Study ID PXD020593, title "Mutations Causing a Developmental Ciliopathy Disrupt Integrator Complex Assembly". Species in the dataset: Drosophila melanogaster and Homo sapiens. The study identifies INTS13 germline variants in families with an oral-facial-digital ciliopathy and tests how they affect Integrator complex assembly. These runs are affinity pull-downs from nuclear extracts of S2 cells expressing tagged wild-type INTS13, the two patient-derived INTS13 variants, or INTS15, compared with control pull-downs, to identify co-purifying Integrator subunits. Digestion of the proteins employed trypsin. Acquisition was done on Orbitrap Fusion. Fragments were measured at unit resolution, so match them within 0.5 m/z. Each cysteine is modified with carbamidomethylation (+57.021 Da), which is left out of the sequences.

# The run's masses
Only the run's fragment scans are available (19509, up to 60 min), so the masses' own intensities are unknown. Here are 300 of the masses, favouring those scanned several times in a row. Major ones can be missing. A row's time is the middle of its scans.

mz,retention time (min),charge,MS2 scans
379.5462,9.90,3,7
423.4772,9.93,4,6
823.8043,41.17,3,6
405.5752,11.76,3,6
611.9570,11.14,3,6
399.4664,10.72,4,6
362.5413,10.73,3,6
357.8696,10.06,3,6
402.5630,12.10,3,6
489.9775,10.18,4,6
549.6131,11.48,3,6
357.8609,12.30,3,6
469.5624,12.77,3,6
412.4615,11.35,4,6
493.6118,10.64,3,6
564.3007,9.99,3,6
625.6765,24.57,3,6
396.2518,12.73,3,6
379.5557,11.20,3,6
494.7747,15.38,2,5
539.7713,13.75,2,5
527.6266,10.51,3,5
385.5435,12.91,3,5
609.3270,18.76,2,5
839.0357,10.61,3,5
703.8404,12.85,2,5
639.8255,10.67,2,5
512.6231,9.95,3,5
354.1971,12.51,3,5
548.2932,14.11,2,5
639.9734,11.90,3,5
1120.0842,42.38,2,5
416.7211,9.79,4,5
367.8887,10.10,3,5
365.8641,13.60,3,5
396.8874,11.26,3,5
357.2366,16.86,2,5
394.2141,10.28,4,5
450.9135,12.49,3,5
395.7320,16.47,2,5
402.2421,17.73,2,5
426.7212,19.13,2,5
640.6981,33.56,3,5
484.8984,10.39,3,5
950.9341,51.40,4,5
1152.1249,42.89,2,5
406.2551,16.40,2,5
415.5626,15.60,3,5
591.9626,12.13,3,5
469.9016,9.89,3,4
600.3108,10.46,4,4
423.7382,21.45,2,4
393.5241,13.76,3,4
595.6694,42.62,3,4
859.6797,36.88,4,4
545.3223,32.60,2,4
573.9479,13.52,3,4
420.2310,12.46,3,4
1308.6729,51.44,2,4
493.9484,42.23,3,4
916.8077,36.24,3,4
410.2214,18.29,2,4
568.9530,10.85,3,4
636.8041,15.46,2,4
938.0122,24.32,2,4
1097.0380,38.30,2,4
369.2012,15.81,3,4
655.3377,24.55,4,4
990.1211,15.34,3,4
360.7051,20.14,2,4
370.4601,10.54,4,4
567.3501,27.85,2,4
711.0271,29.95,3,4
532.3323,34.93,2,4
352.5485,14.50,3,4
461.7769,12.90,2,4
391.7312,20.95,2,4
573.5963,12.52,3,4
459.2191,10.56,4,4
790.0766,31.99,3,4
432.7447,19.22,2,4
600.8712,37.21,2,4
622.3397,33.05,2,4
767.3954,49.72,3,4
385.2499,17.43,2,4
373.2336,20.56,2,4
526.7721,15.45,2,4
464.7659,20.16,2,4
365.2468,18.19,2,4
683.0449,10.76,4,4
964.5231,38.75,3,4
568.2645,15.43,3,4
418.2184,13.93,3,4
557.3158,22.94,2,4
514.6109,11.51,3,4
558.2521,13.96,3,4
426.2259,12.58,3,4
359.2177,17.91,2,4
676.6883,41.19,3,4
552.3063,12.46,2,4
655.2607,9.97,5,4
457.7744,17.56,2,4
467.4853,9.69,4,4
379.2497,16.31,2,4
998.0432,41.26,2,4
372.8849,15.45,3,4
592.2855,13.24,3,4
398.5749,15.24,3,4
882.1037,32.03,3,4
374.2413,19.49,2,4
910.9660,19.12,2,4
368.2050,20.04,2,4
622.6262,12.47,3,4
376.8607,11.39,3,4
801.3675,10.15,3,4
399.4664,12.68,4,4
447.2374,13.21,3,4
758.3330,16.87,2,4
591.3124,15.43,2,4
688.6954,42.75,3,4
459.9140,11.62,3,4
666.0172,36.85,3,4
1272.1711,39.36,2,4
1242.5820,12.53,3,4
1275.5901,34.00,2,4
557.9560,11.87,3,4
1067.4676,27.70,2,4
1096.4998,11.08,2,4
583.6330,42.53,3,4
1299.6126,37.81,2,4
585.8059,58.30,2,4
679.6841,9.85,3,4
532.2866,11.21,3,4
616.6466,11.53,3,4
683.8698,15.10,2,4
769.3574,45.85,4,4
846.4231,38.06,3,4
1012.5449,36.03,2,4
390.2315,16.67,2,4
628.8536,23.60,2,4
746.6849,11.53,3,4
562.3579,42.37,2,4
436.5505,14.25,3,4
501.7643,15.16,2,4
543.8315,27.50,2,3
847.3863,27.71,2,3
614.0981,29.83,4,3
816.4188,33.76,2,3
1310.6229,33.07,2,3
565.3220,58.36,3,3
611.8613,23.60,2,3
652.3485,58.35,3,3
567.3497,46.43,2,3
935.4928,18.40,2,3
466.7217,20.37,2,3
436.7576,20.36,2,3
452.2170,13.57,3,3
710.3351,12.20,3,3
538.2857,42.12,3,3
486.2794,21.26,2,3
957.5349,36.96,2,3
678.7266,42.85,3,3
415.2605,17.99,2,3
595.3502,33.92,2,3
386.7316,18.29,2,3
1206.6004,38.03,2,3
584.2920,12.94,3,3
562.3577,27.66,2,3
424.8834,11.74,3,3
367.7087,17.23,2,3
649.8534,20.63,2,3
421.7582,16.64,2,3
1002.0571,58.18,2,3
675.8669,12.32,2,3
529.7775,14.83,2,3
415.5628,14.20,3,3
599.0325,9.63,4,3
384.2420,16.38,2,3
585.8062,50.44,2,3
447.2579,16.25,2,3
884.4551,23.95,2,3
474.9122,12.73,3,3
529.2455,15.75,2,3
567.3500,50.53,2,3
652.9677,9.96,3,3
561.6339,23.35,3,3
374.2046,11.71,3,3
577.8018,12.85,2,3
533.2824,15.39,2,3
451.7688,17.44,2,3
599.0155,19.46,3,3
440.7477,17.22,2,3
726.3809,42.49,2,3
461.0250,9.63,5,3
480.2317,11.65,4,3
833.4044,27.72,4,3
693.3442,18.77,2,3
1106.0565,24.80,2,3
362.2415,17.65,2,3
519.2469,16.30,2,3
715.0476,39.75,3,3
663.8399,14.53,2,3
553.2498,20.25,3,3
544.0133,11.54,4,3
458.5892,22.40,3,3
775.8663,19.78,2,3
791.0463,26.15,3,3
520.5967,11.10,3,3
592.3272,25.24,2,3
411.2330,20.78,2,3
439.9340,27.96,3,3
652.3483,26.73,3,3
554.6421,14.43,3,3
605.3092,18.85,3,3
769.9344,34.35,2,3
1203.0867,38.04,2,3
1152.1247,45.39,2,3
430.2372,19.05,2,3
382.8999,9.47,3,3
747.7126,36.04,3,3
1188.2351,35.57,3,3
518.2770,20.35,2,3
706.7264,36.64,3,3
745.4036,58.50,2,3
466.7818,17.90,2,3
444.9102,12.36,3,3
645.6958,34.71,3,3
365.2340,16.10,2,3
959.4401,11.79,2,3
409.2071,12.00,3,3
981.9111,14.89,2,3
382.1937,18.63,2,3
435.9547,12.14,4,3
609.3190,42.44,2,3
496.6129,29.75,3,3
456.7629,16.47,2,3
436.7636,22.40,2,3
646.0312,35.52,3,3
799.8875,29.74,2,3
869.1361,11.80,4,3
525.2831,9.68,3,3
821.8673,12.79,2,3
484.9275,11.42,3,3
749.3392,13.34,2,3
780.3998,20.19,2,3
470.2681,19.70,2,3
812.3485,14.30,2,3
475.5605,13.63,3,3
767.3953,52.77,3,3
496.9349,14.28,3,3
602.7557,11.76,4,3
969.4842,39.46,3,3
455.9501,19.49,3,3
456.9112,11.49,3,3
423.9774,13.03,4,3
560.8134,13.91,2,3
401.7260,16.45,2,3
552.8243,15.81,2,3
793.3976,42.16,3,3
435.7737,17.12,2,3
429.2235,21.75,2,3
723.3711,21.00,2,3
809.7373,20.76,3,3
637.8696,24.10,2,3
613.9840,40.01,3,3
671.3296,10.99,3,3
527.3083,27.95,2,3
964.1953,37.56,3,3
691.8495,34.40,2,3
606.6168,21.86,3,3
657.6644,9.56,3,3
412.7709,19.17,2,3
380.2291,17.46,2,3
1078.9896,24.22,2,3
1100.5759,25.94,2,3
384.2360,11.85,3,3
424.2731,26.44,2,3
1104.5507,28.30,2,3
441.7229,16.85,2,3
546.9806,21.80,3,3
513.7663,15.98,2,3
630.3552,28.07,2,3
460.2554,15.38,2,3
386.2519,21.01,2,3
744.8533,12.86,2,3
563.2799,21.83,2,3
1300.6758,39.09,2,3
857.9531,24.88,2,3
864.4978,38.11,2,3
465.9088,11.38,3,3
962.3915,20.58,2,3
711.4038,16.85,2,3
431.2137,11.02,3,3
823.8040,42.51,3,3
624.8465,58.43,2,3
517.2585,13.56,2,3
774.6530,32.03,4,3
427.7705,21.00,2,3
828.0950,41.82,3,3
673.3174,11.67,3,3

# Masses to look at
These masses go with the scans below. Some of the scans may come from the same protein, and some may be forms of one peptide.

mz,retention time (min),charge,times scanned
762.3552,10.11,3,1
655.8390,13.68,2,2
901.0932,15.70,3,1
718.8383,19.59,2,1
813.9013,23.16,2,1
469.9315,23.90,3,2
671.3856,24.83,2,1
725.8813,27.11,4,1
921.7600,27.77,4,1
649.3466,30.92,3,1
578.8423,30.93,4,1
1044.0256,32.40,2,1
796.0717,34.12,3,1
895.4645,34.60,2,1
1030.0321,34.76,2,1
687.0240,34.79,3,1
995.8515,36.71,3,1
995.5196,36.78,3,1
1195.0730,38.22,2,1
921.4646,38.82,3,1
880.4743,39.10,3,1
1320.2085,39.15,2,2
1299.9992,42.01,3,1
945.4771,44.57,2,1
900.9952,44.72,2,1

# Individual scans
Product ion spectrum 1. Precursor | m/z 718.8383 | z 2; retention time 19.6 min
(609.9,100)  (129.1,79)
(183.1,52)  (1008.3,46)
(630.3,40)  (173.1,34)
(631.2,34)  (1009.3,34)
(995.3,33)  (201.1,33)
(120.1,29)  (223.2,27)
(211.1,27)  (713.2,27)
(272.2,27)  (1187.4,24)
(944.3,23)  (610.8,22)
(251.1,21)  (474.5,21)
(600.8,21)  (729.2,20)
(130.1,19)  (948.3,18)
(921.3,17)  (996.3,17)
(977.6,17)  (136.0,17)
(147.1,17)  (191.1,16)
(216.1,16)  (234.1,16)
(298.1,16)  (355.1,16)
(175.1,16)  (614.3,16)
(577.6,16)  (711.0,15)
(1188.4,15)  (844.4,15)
Interpretation: FAPLSQDQM(+15.99)MPR
Conf.: tentative, 55%
Other candidates: FAPLSQDQMM(+15.99)PR - doubtful, 30%
Annotated peaks, assuming the first: 175.1 = y1; 272.2 = y2; 921.3 = y7; 1008.3 = y8; 609.9 = y10(2+); 600.8 = y10-H2O(2+); 201.1 = b2-H2O; 298.1 = b3-H2O; 191.1 = a2; 1009.3 = y8 M+1

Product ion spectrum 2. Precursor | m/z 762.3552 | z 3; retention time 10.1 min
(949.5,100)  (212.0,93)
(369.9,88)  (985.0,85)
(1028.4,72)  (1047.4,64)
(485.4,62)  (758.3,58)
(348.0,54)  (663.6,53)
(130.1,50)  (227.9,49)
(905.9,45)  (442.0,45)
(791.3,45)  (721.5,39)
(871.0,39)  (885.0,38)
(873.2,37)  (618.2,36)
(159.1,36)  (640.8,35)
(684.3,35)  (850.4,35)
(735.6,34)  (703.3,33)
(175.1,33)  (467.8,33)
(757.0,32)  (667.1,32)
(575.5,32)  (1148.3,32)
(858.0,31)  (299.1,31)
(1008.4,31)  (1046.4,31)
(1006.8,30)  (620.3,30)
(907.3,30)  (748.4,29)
Interpretation: ASASASASASSTASTSSSSTLHSGGK
Conf.: fairly confident, 90%
Annotated peaks: 348.0 = y4; 485.4 = y5; 873.2 = y9; 1047.4 = y11; 1148.3 = y12; 618.2 = y13(2+); 905.9 = y20(2+); 949.5 = y21(2+); 985.0 = y22(2+); 1028.4 = y23(2+); 159.1 = b2; 620.3 = b15(2+); 663.6 = b16(2+); 791.3 = b10 or y17(2+)

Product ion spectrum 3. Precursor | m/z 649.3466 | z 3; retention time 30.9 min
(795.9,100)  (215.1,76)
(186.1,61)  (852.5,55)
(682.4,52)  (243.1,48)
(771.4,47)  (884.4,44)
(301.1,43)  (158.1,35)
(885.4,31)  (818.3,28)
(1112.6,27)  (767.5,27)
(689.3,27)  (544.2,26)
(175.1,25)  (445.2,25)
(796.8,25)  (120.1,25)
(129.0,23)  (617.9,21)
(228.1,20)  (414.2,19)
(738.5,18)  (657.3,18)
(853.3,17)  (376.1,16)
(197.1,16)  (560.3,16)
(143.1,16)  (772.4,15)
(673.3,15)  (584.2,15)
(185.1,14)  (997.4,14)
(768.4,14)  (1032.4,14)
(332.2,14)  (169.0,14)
Interpretation: ELLGGIEDSTLESWIKR
Conf.: confident, 99%
Annotated peaks: 175.1 = y1; 689.3 = y5; 818.3 = y6; 1032.4 = y8; 560.3 = y9(2+); 617.9 = y10(2+); 682.4 = y11(2+); 767.5 = y13(2+); 795.9 = y14(2+); 852.5 = y15(2+); 243.1 = b2; 414.2 = b8(2+); 158.1 = y1-NH3; 584.2 = y4-H2O; 997.4 = b10-H2O; 215.1 = a2; 673.3 = b13(2+) or y11-H2O(2+)

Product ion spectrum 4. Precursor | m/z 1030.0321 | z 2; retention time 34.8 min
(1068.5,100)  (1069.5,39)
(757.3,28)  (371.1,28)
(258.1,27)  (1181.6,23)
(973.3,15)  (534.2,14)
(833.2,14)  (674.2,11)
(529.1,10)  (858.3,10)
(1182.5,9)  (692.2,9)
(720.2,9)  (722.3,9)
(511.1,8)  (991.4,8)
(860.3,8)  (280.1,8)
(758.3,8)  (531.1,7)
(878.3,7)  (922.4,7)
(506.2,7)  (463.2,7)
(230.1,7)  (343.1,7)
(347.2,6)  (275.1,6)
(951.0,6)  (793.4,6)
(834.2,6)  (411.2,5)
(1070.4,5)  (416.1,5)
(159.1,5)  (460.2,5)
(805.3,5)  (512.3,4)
Interpretation: GTPCIYWLPLTPEAIAEK
Conf.: confident, 99%
Annotated peaks: 347.2 = y3; 460.2 = y4; 531.1 = y5; 757.3 = y7; 858.3 = y8; 1068.5 = y10; 1181.6 = y11; 951.0 = y16(2+); 416.1 = b4; 529.1 = b5; 692.2 = b6; 878.3 = b7; 991.4 = b8; 258.1 = y2-H2O; 511.1 = b5-H2O; 674.2 = b6-H2O; 860.3 = b7-H2O; 973.3 = b8-H2O; 758.3 = y7 M+1; 1069.5 = y10 M+1; 1182.5 = y11 M+1

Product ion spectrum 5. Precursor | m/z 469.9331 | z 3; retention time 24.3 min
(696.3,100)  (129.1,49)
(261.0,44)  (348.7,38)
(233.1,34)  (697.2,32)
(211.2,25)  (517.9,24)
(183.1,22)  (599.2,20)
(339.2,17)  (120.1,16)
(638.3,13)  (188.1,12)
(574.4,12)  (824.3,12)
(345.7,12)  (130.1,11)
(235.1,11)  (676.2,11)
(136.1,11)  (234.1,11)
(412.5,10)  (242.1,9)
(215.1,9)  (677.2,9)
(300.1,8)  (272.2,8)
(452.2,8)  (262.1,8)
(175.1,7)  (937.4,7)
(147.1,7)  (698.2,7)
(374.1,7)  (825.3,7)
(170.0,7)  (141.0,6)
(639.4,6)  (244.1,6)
Interpretation: MELPLKPPVMPR
Conf.: confident, 99%
Annotated peaks: 175.1 = y1; 272.2 = y2; 599.2 = y5; 300.1 = y5(2+); 696.3 = y6; 348.7 = y6(2+); 824.3 = y7; 412.5 = y7(2+); 937.4 = y8; 517.9 = y9(2+); 345.7 = y9(3+); 574.4 = y10(2+); 261.0 = b2; 374.1 = b3; 233.1 = a2; 697.2 = y6 M+1; 825.3 = y7 M+1

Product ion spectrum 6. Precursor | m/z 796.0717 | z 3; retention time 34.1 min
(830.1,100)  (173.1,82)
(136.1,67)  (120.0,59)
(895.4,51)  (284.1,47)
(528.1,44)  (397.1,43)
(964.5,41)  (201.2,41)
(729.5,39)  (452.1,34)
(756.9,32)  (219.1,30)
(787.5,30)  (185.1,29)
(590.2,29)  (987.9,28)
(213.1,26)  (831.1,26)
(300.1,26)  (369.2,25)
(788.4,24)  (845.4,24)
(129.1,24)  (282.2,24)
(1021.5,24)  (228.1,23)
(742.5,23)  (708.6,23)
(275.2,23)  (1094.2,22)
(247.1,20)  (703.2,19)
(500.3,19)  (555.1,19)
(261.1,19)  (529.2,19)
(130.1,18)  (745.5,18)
Interpretation: SLPDALMPASYYINFIEADKK
Conf.: fairly confident, 90%
Annotated peaks: 275.2 = y2; 590.2 = y5; 703.2 = y6; 964.5 = y8; 830.1 = y14(2+); 895.4 = y15(2+); 987.9 = y17(2+); 729.5 = y19(3+); 201.2 = b2; 129.1 = y1-H2O; 173.1 = a2; 120.0 = imm F; 136.1 = imm Y

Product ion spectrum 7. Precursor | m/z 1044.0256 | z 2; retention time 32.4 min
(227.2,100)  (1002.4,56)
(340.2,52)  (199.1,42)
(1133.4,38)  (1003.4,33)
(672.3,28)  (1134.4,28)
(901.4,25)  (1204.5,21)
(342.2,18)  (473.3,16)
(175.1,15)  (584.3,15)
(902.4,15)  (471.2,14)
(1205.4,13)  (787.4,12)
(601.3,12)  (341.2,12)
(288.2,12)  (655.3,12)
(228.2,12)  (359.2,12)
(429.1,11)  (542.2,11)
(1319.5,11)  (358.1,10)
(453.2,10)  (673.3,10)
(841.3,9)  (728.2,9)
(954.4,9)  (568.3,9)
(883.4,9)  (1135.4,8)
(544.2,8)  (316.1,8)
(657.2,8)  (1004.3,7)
Interpretation: LIILDEADAMTNDAQNALR
Conf.: confident, 99%
Annotated peaks: 175.1 = y1; 288.2 = y2; 359.2 = y3; 473.3 = y4; 601.3 = y5; 672.3 = y6; 787.4 = y7; 901.4 = y8; 1002.4 = y9; 1133.4 = y10; 1204.5 = y11; 1319.5 = y12; 227.2 = b2; 340.2 = b3; 453.2 = b4; 568.3 = b5; 954.4 = b9; 342.2 = y3-NH3; 584.3 = y5-NH3; 655.3 = y6-NH3; 199.1 = a2; 883.4 = b8 or y8-H2O; 673.3 = y6 M+1; 902.4 = y8 M+1; 1003.4 = y9 M+1; 1134.4 = y10 M+1; 1205.4 = y11 M+1

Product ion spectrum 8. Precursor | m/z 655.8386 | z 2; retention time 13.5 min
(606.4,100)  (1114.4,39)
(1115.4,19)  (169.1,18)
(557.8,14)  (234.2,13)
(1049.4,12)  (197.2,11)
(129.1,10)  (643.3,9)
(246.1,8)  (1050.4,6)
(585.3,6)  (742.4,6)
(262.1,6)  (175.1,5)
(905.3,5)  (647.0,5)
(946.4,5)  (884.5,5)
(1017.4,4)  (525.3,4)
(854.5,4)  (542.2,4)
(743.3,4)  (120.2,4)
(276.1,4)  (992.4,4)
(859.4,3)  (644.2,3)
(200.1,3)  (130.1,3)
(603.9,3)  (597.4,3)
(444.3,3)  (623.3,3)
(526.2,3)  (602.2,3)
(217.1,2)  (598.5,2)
Interpretation: VPPASQEINEAR
Conf.: confident, 99%
Annotated peaks: 175.1 = y1; 246.1 = y2; 602.2 = y5; 859.4 = y7; 946.4 = y8; 1017.4 = y9; 1114.4 = y10; 557.8 = y10(2+); 606.4 = y11(2+); 197.2 = b2; 585.3 = y5-NH3; 276.1 = b3-H2O; 169.1 = a2; 647.0 = precursor-H2O(2+); 1115.4 = y10 M+1

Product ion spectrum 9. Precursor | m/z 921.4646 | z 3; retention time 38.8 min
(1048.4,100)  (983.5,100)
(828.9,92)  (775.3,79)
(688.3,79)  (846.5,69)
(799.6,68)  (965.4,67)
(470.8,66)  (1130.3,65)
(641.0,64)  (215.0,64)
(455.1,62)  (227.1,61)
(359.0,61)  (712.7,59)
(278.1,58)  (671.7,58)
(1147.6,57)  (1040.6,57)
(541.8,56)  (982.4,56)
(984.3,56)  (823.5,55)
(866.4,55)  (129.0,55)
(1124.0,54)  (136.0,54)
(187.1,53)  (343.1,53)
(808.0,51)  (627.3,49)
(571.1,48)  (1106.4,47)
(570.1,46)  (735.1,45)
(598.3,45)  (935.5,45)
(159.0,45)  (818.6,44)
Interpretation: GSSVATLADIAESSAAAIVDSASGSGNVVR
Conf.: tentative, 60%
Annotated peaks: 688.3 = y7; 775.3 = y8; 846.5 = y9; 1048.4 = y11; 1147.6 = y12; 799.6 = b18-H2O(2+)

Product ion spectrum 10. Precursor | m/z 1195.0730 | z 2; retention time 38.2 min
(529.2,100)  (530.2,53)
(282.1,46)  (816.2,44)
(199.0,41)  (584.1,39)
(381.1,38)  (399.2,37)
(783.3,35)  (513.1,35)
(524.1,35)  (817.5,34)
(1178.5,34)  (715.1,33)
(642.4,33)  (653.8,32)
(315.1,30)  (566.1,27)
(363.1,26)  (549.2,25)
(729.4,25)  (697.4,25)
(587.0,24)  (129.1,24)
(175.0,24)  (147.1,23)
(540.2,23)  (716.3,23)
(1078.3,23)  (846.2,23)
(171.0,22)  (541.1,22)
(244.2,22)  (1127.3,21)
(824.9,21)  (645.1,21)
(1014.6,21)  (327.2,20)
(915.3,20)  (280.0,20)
Interpretation: TPTVNAMMSFMTNFSSLPSGLR
Conf.: confident, 99%
Annotated peaks: 175.0 = y1; 529.2 = y5; 642.4 = y6; 729.4 = y7; 816.2 = y8; 1178.5 = y11; 199.0 = b2; 399.2 = b4; 513.1 = b5; 584.1 = b6; 715.1 = b7; 846.2 = b8; 327.2 = y3-H2O; 282.1 = b3-H2O; 381.1 = b4-H2O; 566.1 = b6-H2O; 697.4 = b7-H2O; 915.3 = b9-H2O; 171.0 = a2

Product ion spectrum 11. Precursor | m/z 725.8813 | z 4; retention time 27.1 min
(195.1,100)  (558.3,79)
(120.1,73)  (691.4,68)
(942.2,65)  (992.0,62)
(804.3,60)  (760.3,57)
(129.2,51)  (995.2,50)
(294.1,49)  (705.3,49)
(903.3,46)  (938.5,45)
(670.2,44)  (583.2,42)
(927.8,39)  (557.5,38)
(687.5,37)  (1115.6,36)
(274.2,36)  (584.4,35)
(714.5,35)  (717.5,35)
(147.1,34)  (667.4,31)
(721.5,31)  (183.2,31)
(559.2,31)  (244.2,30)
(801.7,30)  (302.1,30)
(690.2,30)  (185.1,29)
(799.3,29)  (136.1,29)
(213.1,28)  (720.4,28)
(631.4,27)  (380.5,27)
Interpretation: VRPQSVVENLSLGHFPDLLESPSSHR
Conf.: fairly confident, 90%
Annotated peaks: 583.2 = y5; 670.2 = y6; 799.3 = y7; 631.4 = y17(3+); 667.4 = b6; 690.2 = b13(2+); 938.5 = b17(2+); 995.2 = b18(2+); 294.1 = y2-H2O; 721.5 = precursor-H2O(4+); 120.1 = imm F

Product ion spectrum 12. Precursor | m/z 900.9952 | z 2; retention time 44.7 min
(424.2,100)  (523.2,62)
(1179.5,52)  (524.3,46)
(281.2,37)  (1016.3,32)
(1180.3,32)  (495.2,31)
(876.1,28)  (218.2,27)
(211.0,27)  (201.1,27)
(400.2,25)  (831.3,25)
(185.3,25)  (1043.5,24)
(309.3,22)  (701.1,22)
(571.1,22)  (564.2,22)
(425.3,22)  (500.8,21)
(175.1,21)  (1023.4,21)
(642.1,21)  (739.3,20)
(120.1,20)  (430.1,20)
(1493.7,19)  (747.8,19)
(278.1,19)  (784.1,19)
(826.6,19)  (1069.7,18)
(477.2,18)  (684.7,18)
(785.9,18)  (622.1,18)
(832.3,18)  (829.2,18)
Interpretation: none found

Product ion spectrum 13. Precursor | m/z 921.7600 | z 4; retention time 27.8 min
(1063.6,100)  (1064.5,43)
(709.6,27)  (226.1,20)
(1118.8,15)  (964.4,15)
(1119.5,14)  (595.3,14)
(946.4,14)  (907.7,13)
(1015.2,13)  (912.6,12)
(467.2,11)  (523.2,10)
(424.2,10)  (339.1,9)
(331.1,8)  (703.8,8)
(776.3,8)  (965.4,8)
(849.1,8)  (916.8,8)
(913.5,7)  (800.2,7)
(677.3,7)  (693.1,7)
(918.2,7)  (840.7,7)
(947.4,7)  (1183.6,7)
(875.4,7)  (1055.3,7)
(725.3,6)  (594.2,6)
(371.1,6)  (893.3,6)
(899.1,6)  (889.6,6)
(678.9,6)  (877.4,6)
Interpretation: VPNLVVATVAPQLQQPPLQQHQQQQTSPVVVSPK
Conf.: fairly confident, 90%
Annotated peaks: 331.1 = y3; 725.3 = y7; 1015.2 = y18(2+); 1063.6 = y19(2+); 709.6 = y19(3+); 907.7 = y24(3+); 424.2 = b4; 523.2 = b5; 893.3 = b9; 595.3 = b12(2+); 877.4 = b17(2+); 226.1 = y2-H2O; 1118.8 = y20-H2O(2+); 776.3 = b8-H2O; 964.4 = b10 or y26(3+)

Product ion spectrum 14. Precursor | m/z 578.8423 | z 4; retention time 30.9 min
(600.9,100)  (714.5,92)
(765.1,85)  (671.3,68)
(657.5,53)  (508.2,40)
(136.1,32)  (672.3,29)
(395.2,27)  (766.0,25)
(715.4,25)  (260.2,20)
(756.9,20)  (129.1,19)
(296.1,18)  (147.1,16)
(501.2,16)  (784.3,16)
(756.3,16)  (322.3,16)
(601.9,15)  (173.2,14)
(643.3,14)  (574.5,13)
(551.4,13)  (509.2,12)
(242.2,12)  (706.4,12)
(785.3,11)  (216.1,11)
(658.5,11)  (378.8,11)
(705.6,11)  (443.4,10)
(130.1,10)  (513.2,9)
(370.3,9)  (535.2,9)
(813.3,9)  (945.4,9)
Interpretation: ASHVLYITNLVRPFTVLQLK
Conf.: confident, 99%
Annotated peaks: 147.1 = y1; 260.2 = y2; 501.2 = y4; 945.4 = y8; 551.4 = y9(2+); 600.9 = y10(2+); 657.5 = y11(2+); 714.5 = y12(2+); 765.1 = y13(2+); 296.1 = b3; 395.2 = b4; 508.2 = b5; 671.3 = b6; 784.3 = b7; 443.4 = b8(2+); 129.1 = y1-H2O; 242.2 = y2-H2O; 370.3 = y3-H2O; 643.3 = a6; 574.5 = precursor-H2O(4+); 136.1 = imm Y; 509.2 = b5 M+1; 672.3 = b6 M+1

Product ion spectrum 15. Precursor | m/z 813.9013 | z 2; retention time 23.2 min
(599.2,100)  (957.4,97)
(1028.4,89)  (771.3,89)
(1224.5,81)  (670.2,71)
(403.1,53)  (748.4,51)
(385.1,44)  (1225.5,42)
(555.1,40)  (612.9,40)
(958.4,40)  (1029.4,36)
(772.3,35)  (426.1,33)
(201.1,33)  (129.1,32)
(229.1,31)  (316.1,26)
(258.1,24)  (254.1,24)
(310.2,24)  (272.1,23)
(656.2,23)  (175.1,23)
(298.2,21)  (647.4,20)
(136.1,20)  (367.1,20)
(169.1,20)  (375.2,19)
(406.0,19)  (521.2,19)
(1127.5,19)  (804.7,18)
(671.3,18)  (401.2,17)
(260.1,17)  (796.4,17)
Interpretation: MPSSPVAWTAPTPER
Conf.: confident, 99%
Annotated peaks: 175.1 = y1; 401.2 = y3; 771.3 = y7; 957.4 = y8; 1028.4 = y9; 1127.5 = y10; 1224.5 = y11; 612.9 = y11(2+); 656.2 = y12(2+); 748.4 = y14(2+); 229.1 = b2; 316.1 = b3; 403.1 = b4; 647.4 = y12-H2O(2+); 298.2 = b3-H2O; 385.1 = b4-H2O; 201.1 = a2; 375.2 = a4; 599.2 = y5 or b6; 670.2 = y6 or b7; 804.7 = precursor-H2O(2+); 772.3 = y7 M+1; 958.4 = y8 M+1; 1029.4 = y9 M+1; 1225.5 = y11 M+1

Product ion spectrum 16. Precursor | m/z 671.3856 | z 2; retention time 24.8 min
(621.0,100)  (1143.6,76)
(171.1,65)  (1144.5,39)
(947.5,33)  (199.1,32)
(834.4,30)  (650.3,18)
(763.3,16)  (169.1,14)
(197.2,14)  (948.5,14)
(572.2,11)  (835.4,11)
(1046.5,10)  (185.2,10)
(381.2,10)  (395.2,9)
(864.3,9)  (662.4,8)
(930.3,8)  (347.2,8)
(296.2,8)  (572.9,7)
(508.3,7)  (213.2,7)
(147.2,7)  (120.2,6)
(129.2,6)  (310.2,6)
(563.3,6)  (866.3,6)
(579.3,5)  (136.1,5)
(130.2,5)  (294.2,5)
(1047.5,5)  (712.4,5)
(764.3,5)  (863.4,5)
Interpretation: TPPVLAISTDSLK
Conf.: confident, 99%
Annotated peaks: 147.2 = y1; 347.2 = y3; 563.3 = y5; 650.3 = y6; 763.3 = y7; 834.4 = y8; 947.5 = y9; 1046.5 = y10; 1143.6 = y11; 572.2 = y11(2+); 621.0 = y12(2+); 199.1 = b2; 296.2 = b3; 395.2 = b4; 508.3 = b5; 579.3 = b6; 129.2 = y1-H2O; 171.1 = a2; 662.4 = precursor-H2O(2+); 764.3 = y7 M+1; 835.4 = y8 M+1; 948.5 = y9 M+1; 1047.5 = y10 M+1; 1144.5 = y11 M+1

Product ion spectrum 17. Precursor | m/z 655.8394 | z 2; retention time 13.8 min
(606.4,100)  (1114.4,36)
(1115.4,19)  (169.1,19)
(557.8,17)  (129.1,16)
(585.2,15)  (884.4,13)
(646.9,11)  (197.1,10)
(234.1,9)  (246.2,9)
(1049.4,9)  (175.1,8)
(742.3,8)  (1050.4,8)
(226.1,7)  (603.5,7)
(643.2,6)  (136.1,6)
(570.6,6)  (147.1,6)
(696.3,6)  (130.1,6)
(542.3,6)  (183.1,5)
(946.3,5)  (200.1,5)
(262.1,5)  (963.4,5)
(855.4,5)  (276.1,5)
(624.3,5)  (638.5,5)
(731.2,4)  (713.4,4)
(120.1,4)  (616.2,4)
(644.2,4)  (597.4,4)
The same precursor as scan 8 and at about the same time. The peaks in common include that scan's b2, y1, y2, y8, y10, y10(2+) and y11(2+).
Interpretation: VPPASQEINEAR
Conf.: confident, 99%
Annotated peaks: 175.1 = y1; 246.2 = y2; 731.2 = y6; 946.3 = y8; 1114.4 = y10; 557.8 = y10(2+); 606.4 = y11(2+); 197.1 = b2; 585.2 = y5-NH3; 713.4 = y6-H2O; 276.1 = b3-H2O; 169.1 = a2; 646.9 = precursor-H2O(2+); 1115.4 = y10 M+1

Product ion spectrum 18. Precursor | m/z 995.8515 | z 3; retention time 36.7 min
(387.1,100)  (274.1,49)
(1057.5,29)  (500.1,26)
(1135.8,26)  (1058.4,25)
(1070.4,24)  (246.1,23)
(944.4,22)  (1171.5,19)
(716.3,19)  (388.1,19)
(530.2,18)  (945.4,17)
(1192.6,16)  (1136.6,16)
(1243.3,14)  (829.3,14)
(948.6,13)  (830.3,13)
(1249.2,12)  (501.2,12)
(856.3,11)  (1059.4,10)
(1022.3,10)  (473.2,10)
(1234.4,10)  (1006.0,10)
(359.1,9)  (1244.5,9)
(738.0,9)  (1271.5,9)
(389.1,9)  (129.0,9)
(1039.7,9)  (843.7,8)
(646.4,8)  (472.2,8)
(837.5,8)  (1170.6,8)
Interpretation: CLLLPQQM(+15.99)KDENVQTIIDLADILER via the M+1 peak
Conf.: tentative, 55%
Other candidates: CLLLPQQ(+0.98)M(+15.99)KDENVQTIIDLADILER - doubtful, 10%; CLLLP(+15.99)QQMKDENVQTIIDLADILER via the M+1 peak - doubtful, 10%; CLLLPQ(+0.98)QM(+15.99)KDENVQTIIDLADILER - doubtful, 10%
Annotated peaks, assuming the first: 530.2 = y4; 716.3 = y6; 829.3 = y7; 944.4 = y8; 1057.5 = y9; 1243.3 = y21(2+); 274.1 = b2; 387.1 = b3; 500.1 = b4; 246.1 = a2; 472.2 = a4; 359.1 = a3 or y6(2+); 388.1 = b3 M+1; 501.2 = b4 M+1; 945.4 = y8 M+1

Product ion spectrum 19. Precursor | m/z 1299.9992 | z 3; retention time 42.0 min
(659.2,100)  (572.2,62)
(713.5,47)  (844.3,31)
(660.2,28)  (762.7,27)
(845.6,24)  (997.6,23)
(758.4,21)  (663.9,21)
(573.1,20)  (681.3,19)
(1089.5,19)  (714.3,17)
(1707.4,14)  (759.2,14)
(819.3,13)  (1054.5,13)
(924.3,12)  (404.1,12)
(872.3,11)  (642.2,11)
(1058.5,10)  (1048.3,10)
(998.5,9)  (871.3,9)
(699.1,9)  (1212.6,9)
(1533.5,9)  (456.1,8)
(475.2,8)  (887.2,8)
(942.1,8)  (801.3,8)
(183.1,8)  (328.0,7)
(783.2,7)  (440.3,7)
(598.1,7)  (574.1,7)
Interpretation: TPAPSQVYPLSANVVLENITEVSNEGVSMLVSPAGAEK
Conf.: fairly confident, 90%
Annotated peaks: 404.1 = y4; 475.2 = y5; 572.2 = y6; 659.2 = y7; 758.4 = y8; 871.3 = y9; 1089.5 = y11; 681.3 = b7; 844.3 = b8; 1054.5 = b10; 1212.6 = b12; 663.9 = b13(2+); 713.5 = b14(2+); 819.3 = b16(2+); 997.6 = b19(2+); 1048.3 = b20(2+); 642.2 = y7-NH3; 924.3 = b9-NH3; 573.1 = y6 M+1; 660.2 = y7 M+1

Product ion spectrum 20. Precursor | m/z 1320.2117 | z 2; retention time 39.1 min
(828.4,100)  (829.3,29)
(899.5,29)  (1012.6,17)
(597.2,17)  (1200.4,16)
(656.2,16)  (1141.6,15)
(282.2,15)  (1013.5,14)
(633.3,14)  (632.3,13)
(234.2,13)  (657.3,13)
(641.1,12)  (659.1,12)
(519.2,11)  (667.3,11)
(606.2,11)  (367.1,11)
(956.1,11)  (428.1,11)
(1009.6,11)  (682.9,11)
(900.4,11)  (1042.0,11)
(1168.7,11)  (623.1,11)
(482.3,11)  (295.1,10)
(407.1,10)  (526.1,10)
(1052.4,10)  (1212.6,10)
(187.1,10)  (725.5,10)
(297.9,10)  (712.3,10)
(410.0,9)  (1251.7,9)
Interpretation: VLQSLDISDNNLDAELAPVLTAISK
Conf.: fairly confident, 90%
Annotated peaks: 234.2 = y2; 519.2 = y5; 632.3 = y6; 828.4 = y8; 899.5 = y9; 1012.6 = y10; 1141.6 = y11; 1212.6 = y12; 428.1 = b4; 656.2 = b6; 829.3 = y8 M+1; 900.4 = y9 M+1; 1013.5 = y10 M+1

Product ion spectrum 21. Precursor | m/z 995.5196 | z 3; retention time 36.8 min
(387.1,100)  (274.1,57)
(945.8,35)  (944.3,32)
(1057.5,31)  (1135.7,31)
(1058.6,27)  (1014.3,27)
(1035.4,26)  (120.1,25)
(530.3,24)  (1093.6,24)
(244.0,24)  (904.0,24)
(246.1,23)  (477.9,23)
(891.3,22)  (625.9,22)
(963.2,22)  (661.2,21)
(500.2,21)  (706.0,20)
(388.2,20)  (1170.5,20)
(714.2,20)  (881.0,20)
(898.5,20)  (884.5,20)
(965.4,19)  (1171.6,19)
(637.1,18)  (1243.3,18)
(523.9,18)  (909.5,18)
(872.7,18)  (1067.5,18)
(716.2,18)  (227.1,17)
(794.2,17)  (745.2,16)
Interpretation: CLLLPQQM(+15.99)KDENVQTIIDLADILER
Conf.: fairly confident, 90%
Annotated peaks: 530.3 = y4; 716.2 = y6; 944.3 = y8; 1057.5 = y9; 1170.5 = y10; 1243.3 = y21(2+); 274.1 = b2; 387.1 = b3; 500.2 = b4; 388.2 = b3 M+1

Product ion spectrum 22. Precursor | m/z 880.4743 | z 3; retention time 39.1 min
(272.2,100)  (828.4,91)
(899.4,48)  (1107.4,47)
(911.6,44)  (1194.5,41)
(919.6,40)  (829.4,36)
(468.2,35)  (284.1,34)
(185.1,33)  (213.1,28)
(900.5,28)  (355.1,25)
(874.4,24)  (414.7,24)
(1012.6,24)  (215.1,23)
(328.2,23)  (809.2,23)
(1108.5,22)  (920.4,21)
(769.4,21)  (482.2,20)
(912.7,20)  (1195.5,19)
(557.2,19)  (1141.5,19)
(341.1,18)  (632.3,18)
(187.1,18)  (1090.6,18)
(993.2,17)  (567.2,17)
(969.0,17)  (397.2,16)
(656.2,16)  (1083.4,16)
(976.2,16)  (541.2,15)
The same neutral mass as scan 20, in a different charge state and at about the same time. The peaks in common include scan 20's b6, y6, y8, y9 and y10.
Interpretation: VLQSLDISDNNLDAELAPVLTAISK
Conf.: fairly confident, 90%
Annotated peaks: 632.3 = y6; 828.4 = y8; 414.7 = y8(2+); 899.4 = y9; 1012.6 = y10; 213.1 = b2; 341.1 = b3; 541.2 = b5; 656.2 = b6; 769.4 = b7; 1194.5 = b23-H2O(2+); 185.1 = a2; 874.4 = precursor-H2O(3+); 829.4 = y8 M+1; 900.5 = y9 M+1

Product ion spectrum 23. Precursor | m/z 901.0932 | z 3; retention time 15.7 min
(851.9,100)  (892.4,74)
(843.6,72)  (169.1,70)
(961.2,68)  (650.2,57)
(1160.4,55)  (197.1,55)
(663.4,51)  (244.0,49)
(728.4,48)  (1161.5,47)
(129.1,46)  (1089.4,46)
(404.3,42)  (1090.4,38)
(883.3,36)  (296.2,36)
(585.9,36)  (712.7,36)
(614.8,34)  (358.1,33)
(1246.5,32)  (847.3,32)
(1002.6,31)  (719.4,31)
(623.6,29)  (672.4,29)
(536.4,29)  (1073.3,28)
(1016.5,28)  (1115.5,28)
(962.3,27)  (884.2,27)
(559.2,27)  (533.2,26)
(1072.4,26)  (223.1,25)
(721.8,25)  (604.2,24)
Interpretation: VSENEKTEVETPVVAQNNEAECPK
Conf.: confident, 99%
Annotated peaks: 244.0 = y2; 404.3 = y3; 533.2 = y4; 604.2 = y5; 847.3 = y7; 961.2 = y8; 1089.4 = y9; 1160.4 = y10; 728.4 = y13(2+); 843.6 = y15(2+); 559.2 = b5; 1016.5 = b9; 1246.5 = b11; 623.6 = b11(2+); 672.4 = b12(2+); 721.8 = b13(2+); 663.4 = b12-H2O(2+); 1072.4 = y9-NH3 or y19(2+); 962.3 = y8 M+1; 1090.4 = y9 M+1; 1161.5 = y10 M+1

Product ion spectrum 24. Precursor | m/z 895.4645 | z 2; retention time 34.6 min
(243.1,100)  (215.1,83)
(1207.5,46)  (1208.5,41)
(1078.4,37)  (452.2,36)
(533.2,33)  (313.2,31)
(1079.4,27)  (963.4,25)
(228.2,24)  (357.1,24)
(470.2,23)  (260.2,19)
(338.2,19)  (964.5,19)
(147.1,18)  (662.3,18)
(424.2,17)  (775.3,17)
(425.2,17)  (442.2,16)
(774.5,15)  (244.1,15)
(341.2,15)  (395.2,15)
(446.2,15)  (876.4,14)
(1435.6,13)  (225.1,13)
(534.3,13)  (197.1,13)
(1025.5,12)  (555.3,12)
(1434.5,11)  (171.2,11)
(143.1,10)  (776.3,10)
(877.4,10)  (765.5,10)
Relative to scan 3, the neutral mass is about 156.10 Da lighter. The peaks in common include that scan's b2. Moved by the same mass, divided by the ion's charge: that scan's y5 to 533.2 (y4 here), y6 to 662.3 (y5 here), y8 to 876.4 (y7 here), y15(2+) to 774.5 (y14(2+) here).
Interpretation: ELLGGIEDSTLESWIK
Conf.: confident, 99%
Annotated peaks: 147.1 = y1; 260.2 = y2; 446.2 = y3; 533.2 = y4; 662.3 = y5; 775.3 = y6; 876.4 = y7; 963.4 = y8; 1078.4 = y9; 1207.5 = y10; 1434.5 = y13; 774.5 = y14(2+); 243.1 = b2; 470.2 = b5; 765.5 = y14-H2O(2+); 225.1 = b2-H2O; 338.2 = b3-H2O; 395.2 = b4-H2O; 452.2 = b5-H2O; 215.1 = a2; 442.2 = a5; 555.3 = a6; 534.3 = y4 M+1; 776.3 = y6 M+1; 877.4 = y7 M+1; 964.5 = y8 M+1; 1079.4 = y9 M+1; 1208.5 = y10 M+1

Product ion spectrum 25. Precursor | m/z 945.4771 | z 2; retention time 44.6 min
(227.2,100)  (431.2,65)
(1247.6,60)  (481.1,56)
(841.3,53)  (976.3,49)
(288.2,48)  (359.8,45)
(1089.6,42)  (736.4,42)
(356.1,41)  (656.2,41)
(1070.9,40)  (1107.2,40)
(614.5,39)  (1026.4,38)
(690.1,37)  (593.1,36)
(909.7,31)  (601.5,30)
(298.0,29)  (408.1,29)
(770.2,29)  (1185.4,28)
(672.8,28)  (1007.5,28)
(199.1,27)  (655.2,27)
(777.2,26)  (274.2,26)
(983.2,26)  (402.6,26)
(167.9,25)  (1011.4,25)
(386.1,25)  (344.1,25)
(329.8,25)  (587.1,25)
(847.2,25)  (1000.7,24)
Interpretation: DLMAIVSALEYNTFFR
Conf.: fairly confident, 90%
Annotated peaks: 847.2 = y6; 976.3 = y7; 1089.6 = y8; 1247.6 = y10; 431.2 = b4

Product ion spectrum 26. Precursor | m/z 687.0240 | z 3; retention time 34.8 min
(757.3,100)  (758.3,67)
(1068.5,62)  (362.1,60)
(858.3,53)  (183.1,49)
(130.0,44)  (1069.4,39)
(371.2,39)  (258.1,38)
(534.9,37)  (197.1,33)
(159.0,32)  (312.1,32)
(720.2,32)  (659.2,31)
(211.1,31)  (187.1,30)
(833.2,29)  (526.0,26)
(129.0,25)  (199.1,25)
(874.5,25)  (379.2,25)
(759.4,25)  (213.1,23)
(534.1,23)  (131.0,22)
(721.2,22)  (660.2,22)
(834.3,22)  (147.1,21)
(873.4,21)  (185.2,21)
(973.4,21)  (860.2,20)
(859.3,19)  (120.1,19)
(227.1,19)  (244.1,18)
The same neutral mass as scan 4, in a different charge state and at about the same time. Shared peaks include that scan's y7, y8 and y10.
Interpretation: GTPCIYWLPLTPEAIAEK
Conf.: fairly confident, 90%
Annotated peaks: 147.1 = y1; 757.3 = y7; 379.2 = y7(2+); 858.3 = y8; 1068.5 = y10; 534.9 = y10(2+); 129.0 = y1-H2O; 526.0 = y10-H2O(2+); 860.2 = b7-H2O; 973.4 = b8-H2O; 859.3 = y8 M+1; 1069.4 = y10 M+1

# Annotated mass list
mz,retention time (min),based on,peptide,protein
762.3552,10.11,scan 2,ASASASASASSTASTSSSSTLHSGGK,RhoGAP19D
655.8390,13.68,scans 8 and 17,VPPASQEINEAR,Acn
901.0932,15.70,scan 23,VSENEKTEVETPVVAQNNEAECPK,Acn
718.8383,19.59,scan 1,FAPLSQDQM(+15.99)MPR (site uncertain),RfC3
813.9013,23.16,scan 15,MPSSPVAWTAPTPER,Usp10
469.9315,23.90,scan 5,MELPLKPPVMPR,LRR
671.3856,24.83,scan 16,TPPVLAISTDSLK,Acn
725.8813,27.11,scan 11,VRPQSVVENLSLGHFPDLLESPSSHR,LRR
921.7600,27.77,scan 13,VPNLVVATVAPQLQQPPLQQHQQQQTSPVVVSPK,Usp10
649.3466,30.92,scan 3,ELLGGIEDSTLESWIKR,eIF3k
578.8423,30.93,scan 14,ASHVLYITNLVRPFTVLQLK,Acn
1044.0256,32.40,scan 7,LIILDEADAMTNDAQNALR,RfC3
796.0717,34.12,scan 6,SLPDALMPASYYINFIEADKK,RhoGAP19D
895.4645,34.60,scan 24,ELLGGIEDSTLESWIK,eIF3k
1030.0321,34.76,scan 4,GTPCIYWLPLTPEAIAEK,Acn
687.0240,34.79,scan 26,GTPCIYWLPLTPEAIAEK,Acn
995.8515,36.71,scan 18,CLLLPQQM(+15.99)KDENVQTIIDLADILER via the M+1 peak (modification uncertain),eIF3k
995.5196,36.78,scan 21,CLLLPQQM(+15.99)KDENVQTIIDLADILER,eIF3k
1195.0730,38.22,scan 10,TPTVNAMMSFMTNFSSLPSGLR,Usp10
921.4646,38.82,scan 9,GSSVATLADIAESSAAAIVDSASGSGNVVR (uncertain),"RhoGAP19D, if the peptide is right"
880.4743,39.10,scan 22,VLQSLDISDNNLDAELAPVLTAISK,LRR
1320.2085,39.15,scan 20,VLQSLDISDNNLDAELAPVLTAISK,LRR
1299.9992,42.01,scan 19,TPAPSQVYPLSANVVLENITEVSNEGVSMLVSPAGAEK,"Uncharacterized protein, isoform D (E1JIH4)"
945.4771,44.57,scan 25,DLMAIVSALEYNTFFR,LRR
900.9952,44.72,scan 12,unlabelled,-

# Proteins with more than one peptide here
- Scans 1 and 7: 2 peptides of Activator 1 subunit 5 (RfC3, Q9VKW3, Drosophila melanogaster). These scans cover residues 112-130 and 165-176 of its 332 residues.
- Scans 2 and 6: 2 peptides of Rho GTPase activating protein at 19D, isoform D (RhoGAP19D, X2JEI9, Drosophila melanogaster). These scans cover residues 1308-1328 and 1577-1602 of its 2206 residues. Scan 9 may belong here too.
- Scans 3, 18, 21 and 24: 3 peptides of Eukaryotic translation initiation factor 3 subunit K (eIF3k, Q9W2D9, Drosophila melanogaster). These scans cover residues 91-115 and 164-180 of its 222 residues.
- Scans 4, 8, 14, 16, 17, 23 and 26: 5 peptides of Acinus, isoform A (Acn, Q9VJ12, Drosophila melanogaster). These scans cover residues 30-65, 319-331, 443-462 and 666-683 of its 739 residues.
- Scans 5, 11, 20, 22 and 25: 4 peptides of Leucine-rich repeat, isoform F (LRR, A0A0B4KEE7, Drosophila melanogaster). These scans cover residues 217-232, 507-531, 948-973 and 1320-1331 of its 1486 residues.
- Scans 10, 13 and 15: 3 peptides of ubiquitinyl hydrolase 1 (Usp10, Q9W0L7, Drosophila melanogaster). These scans cover residues 611-644, 815-829 and 1153-1174 of its 1517 residues.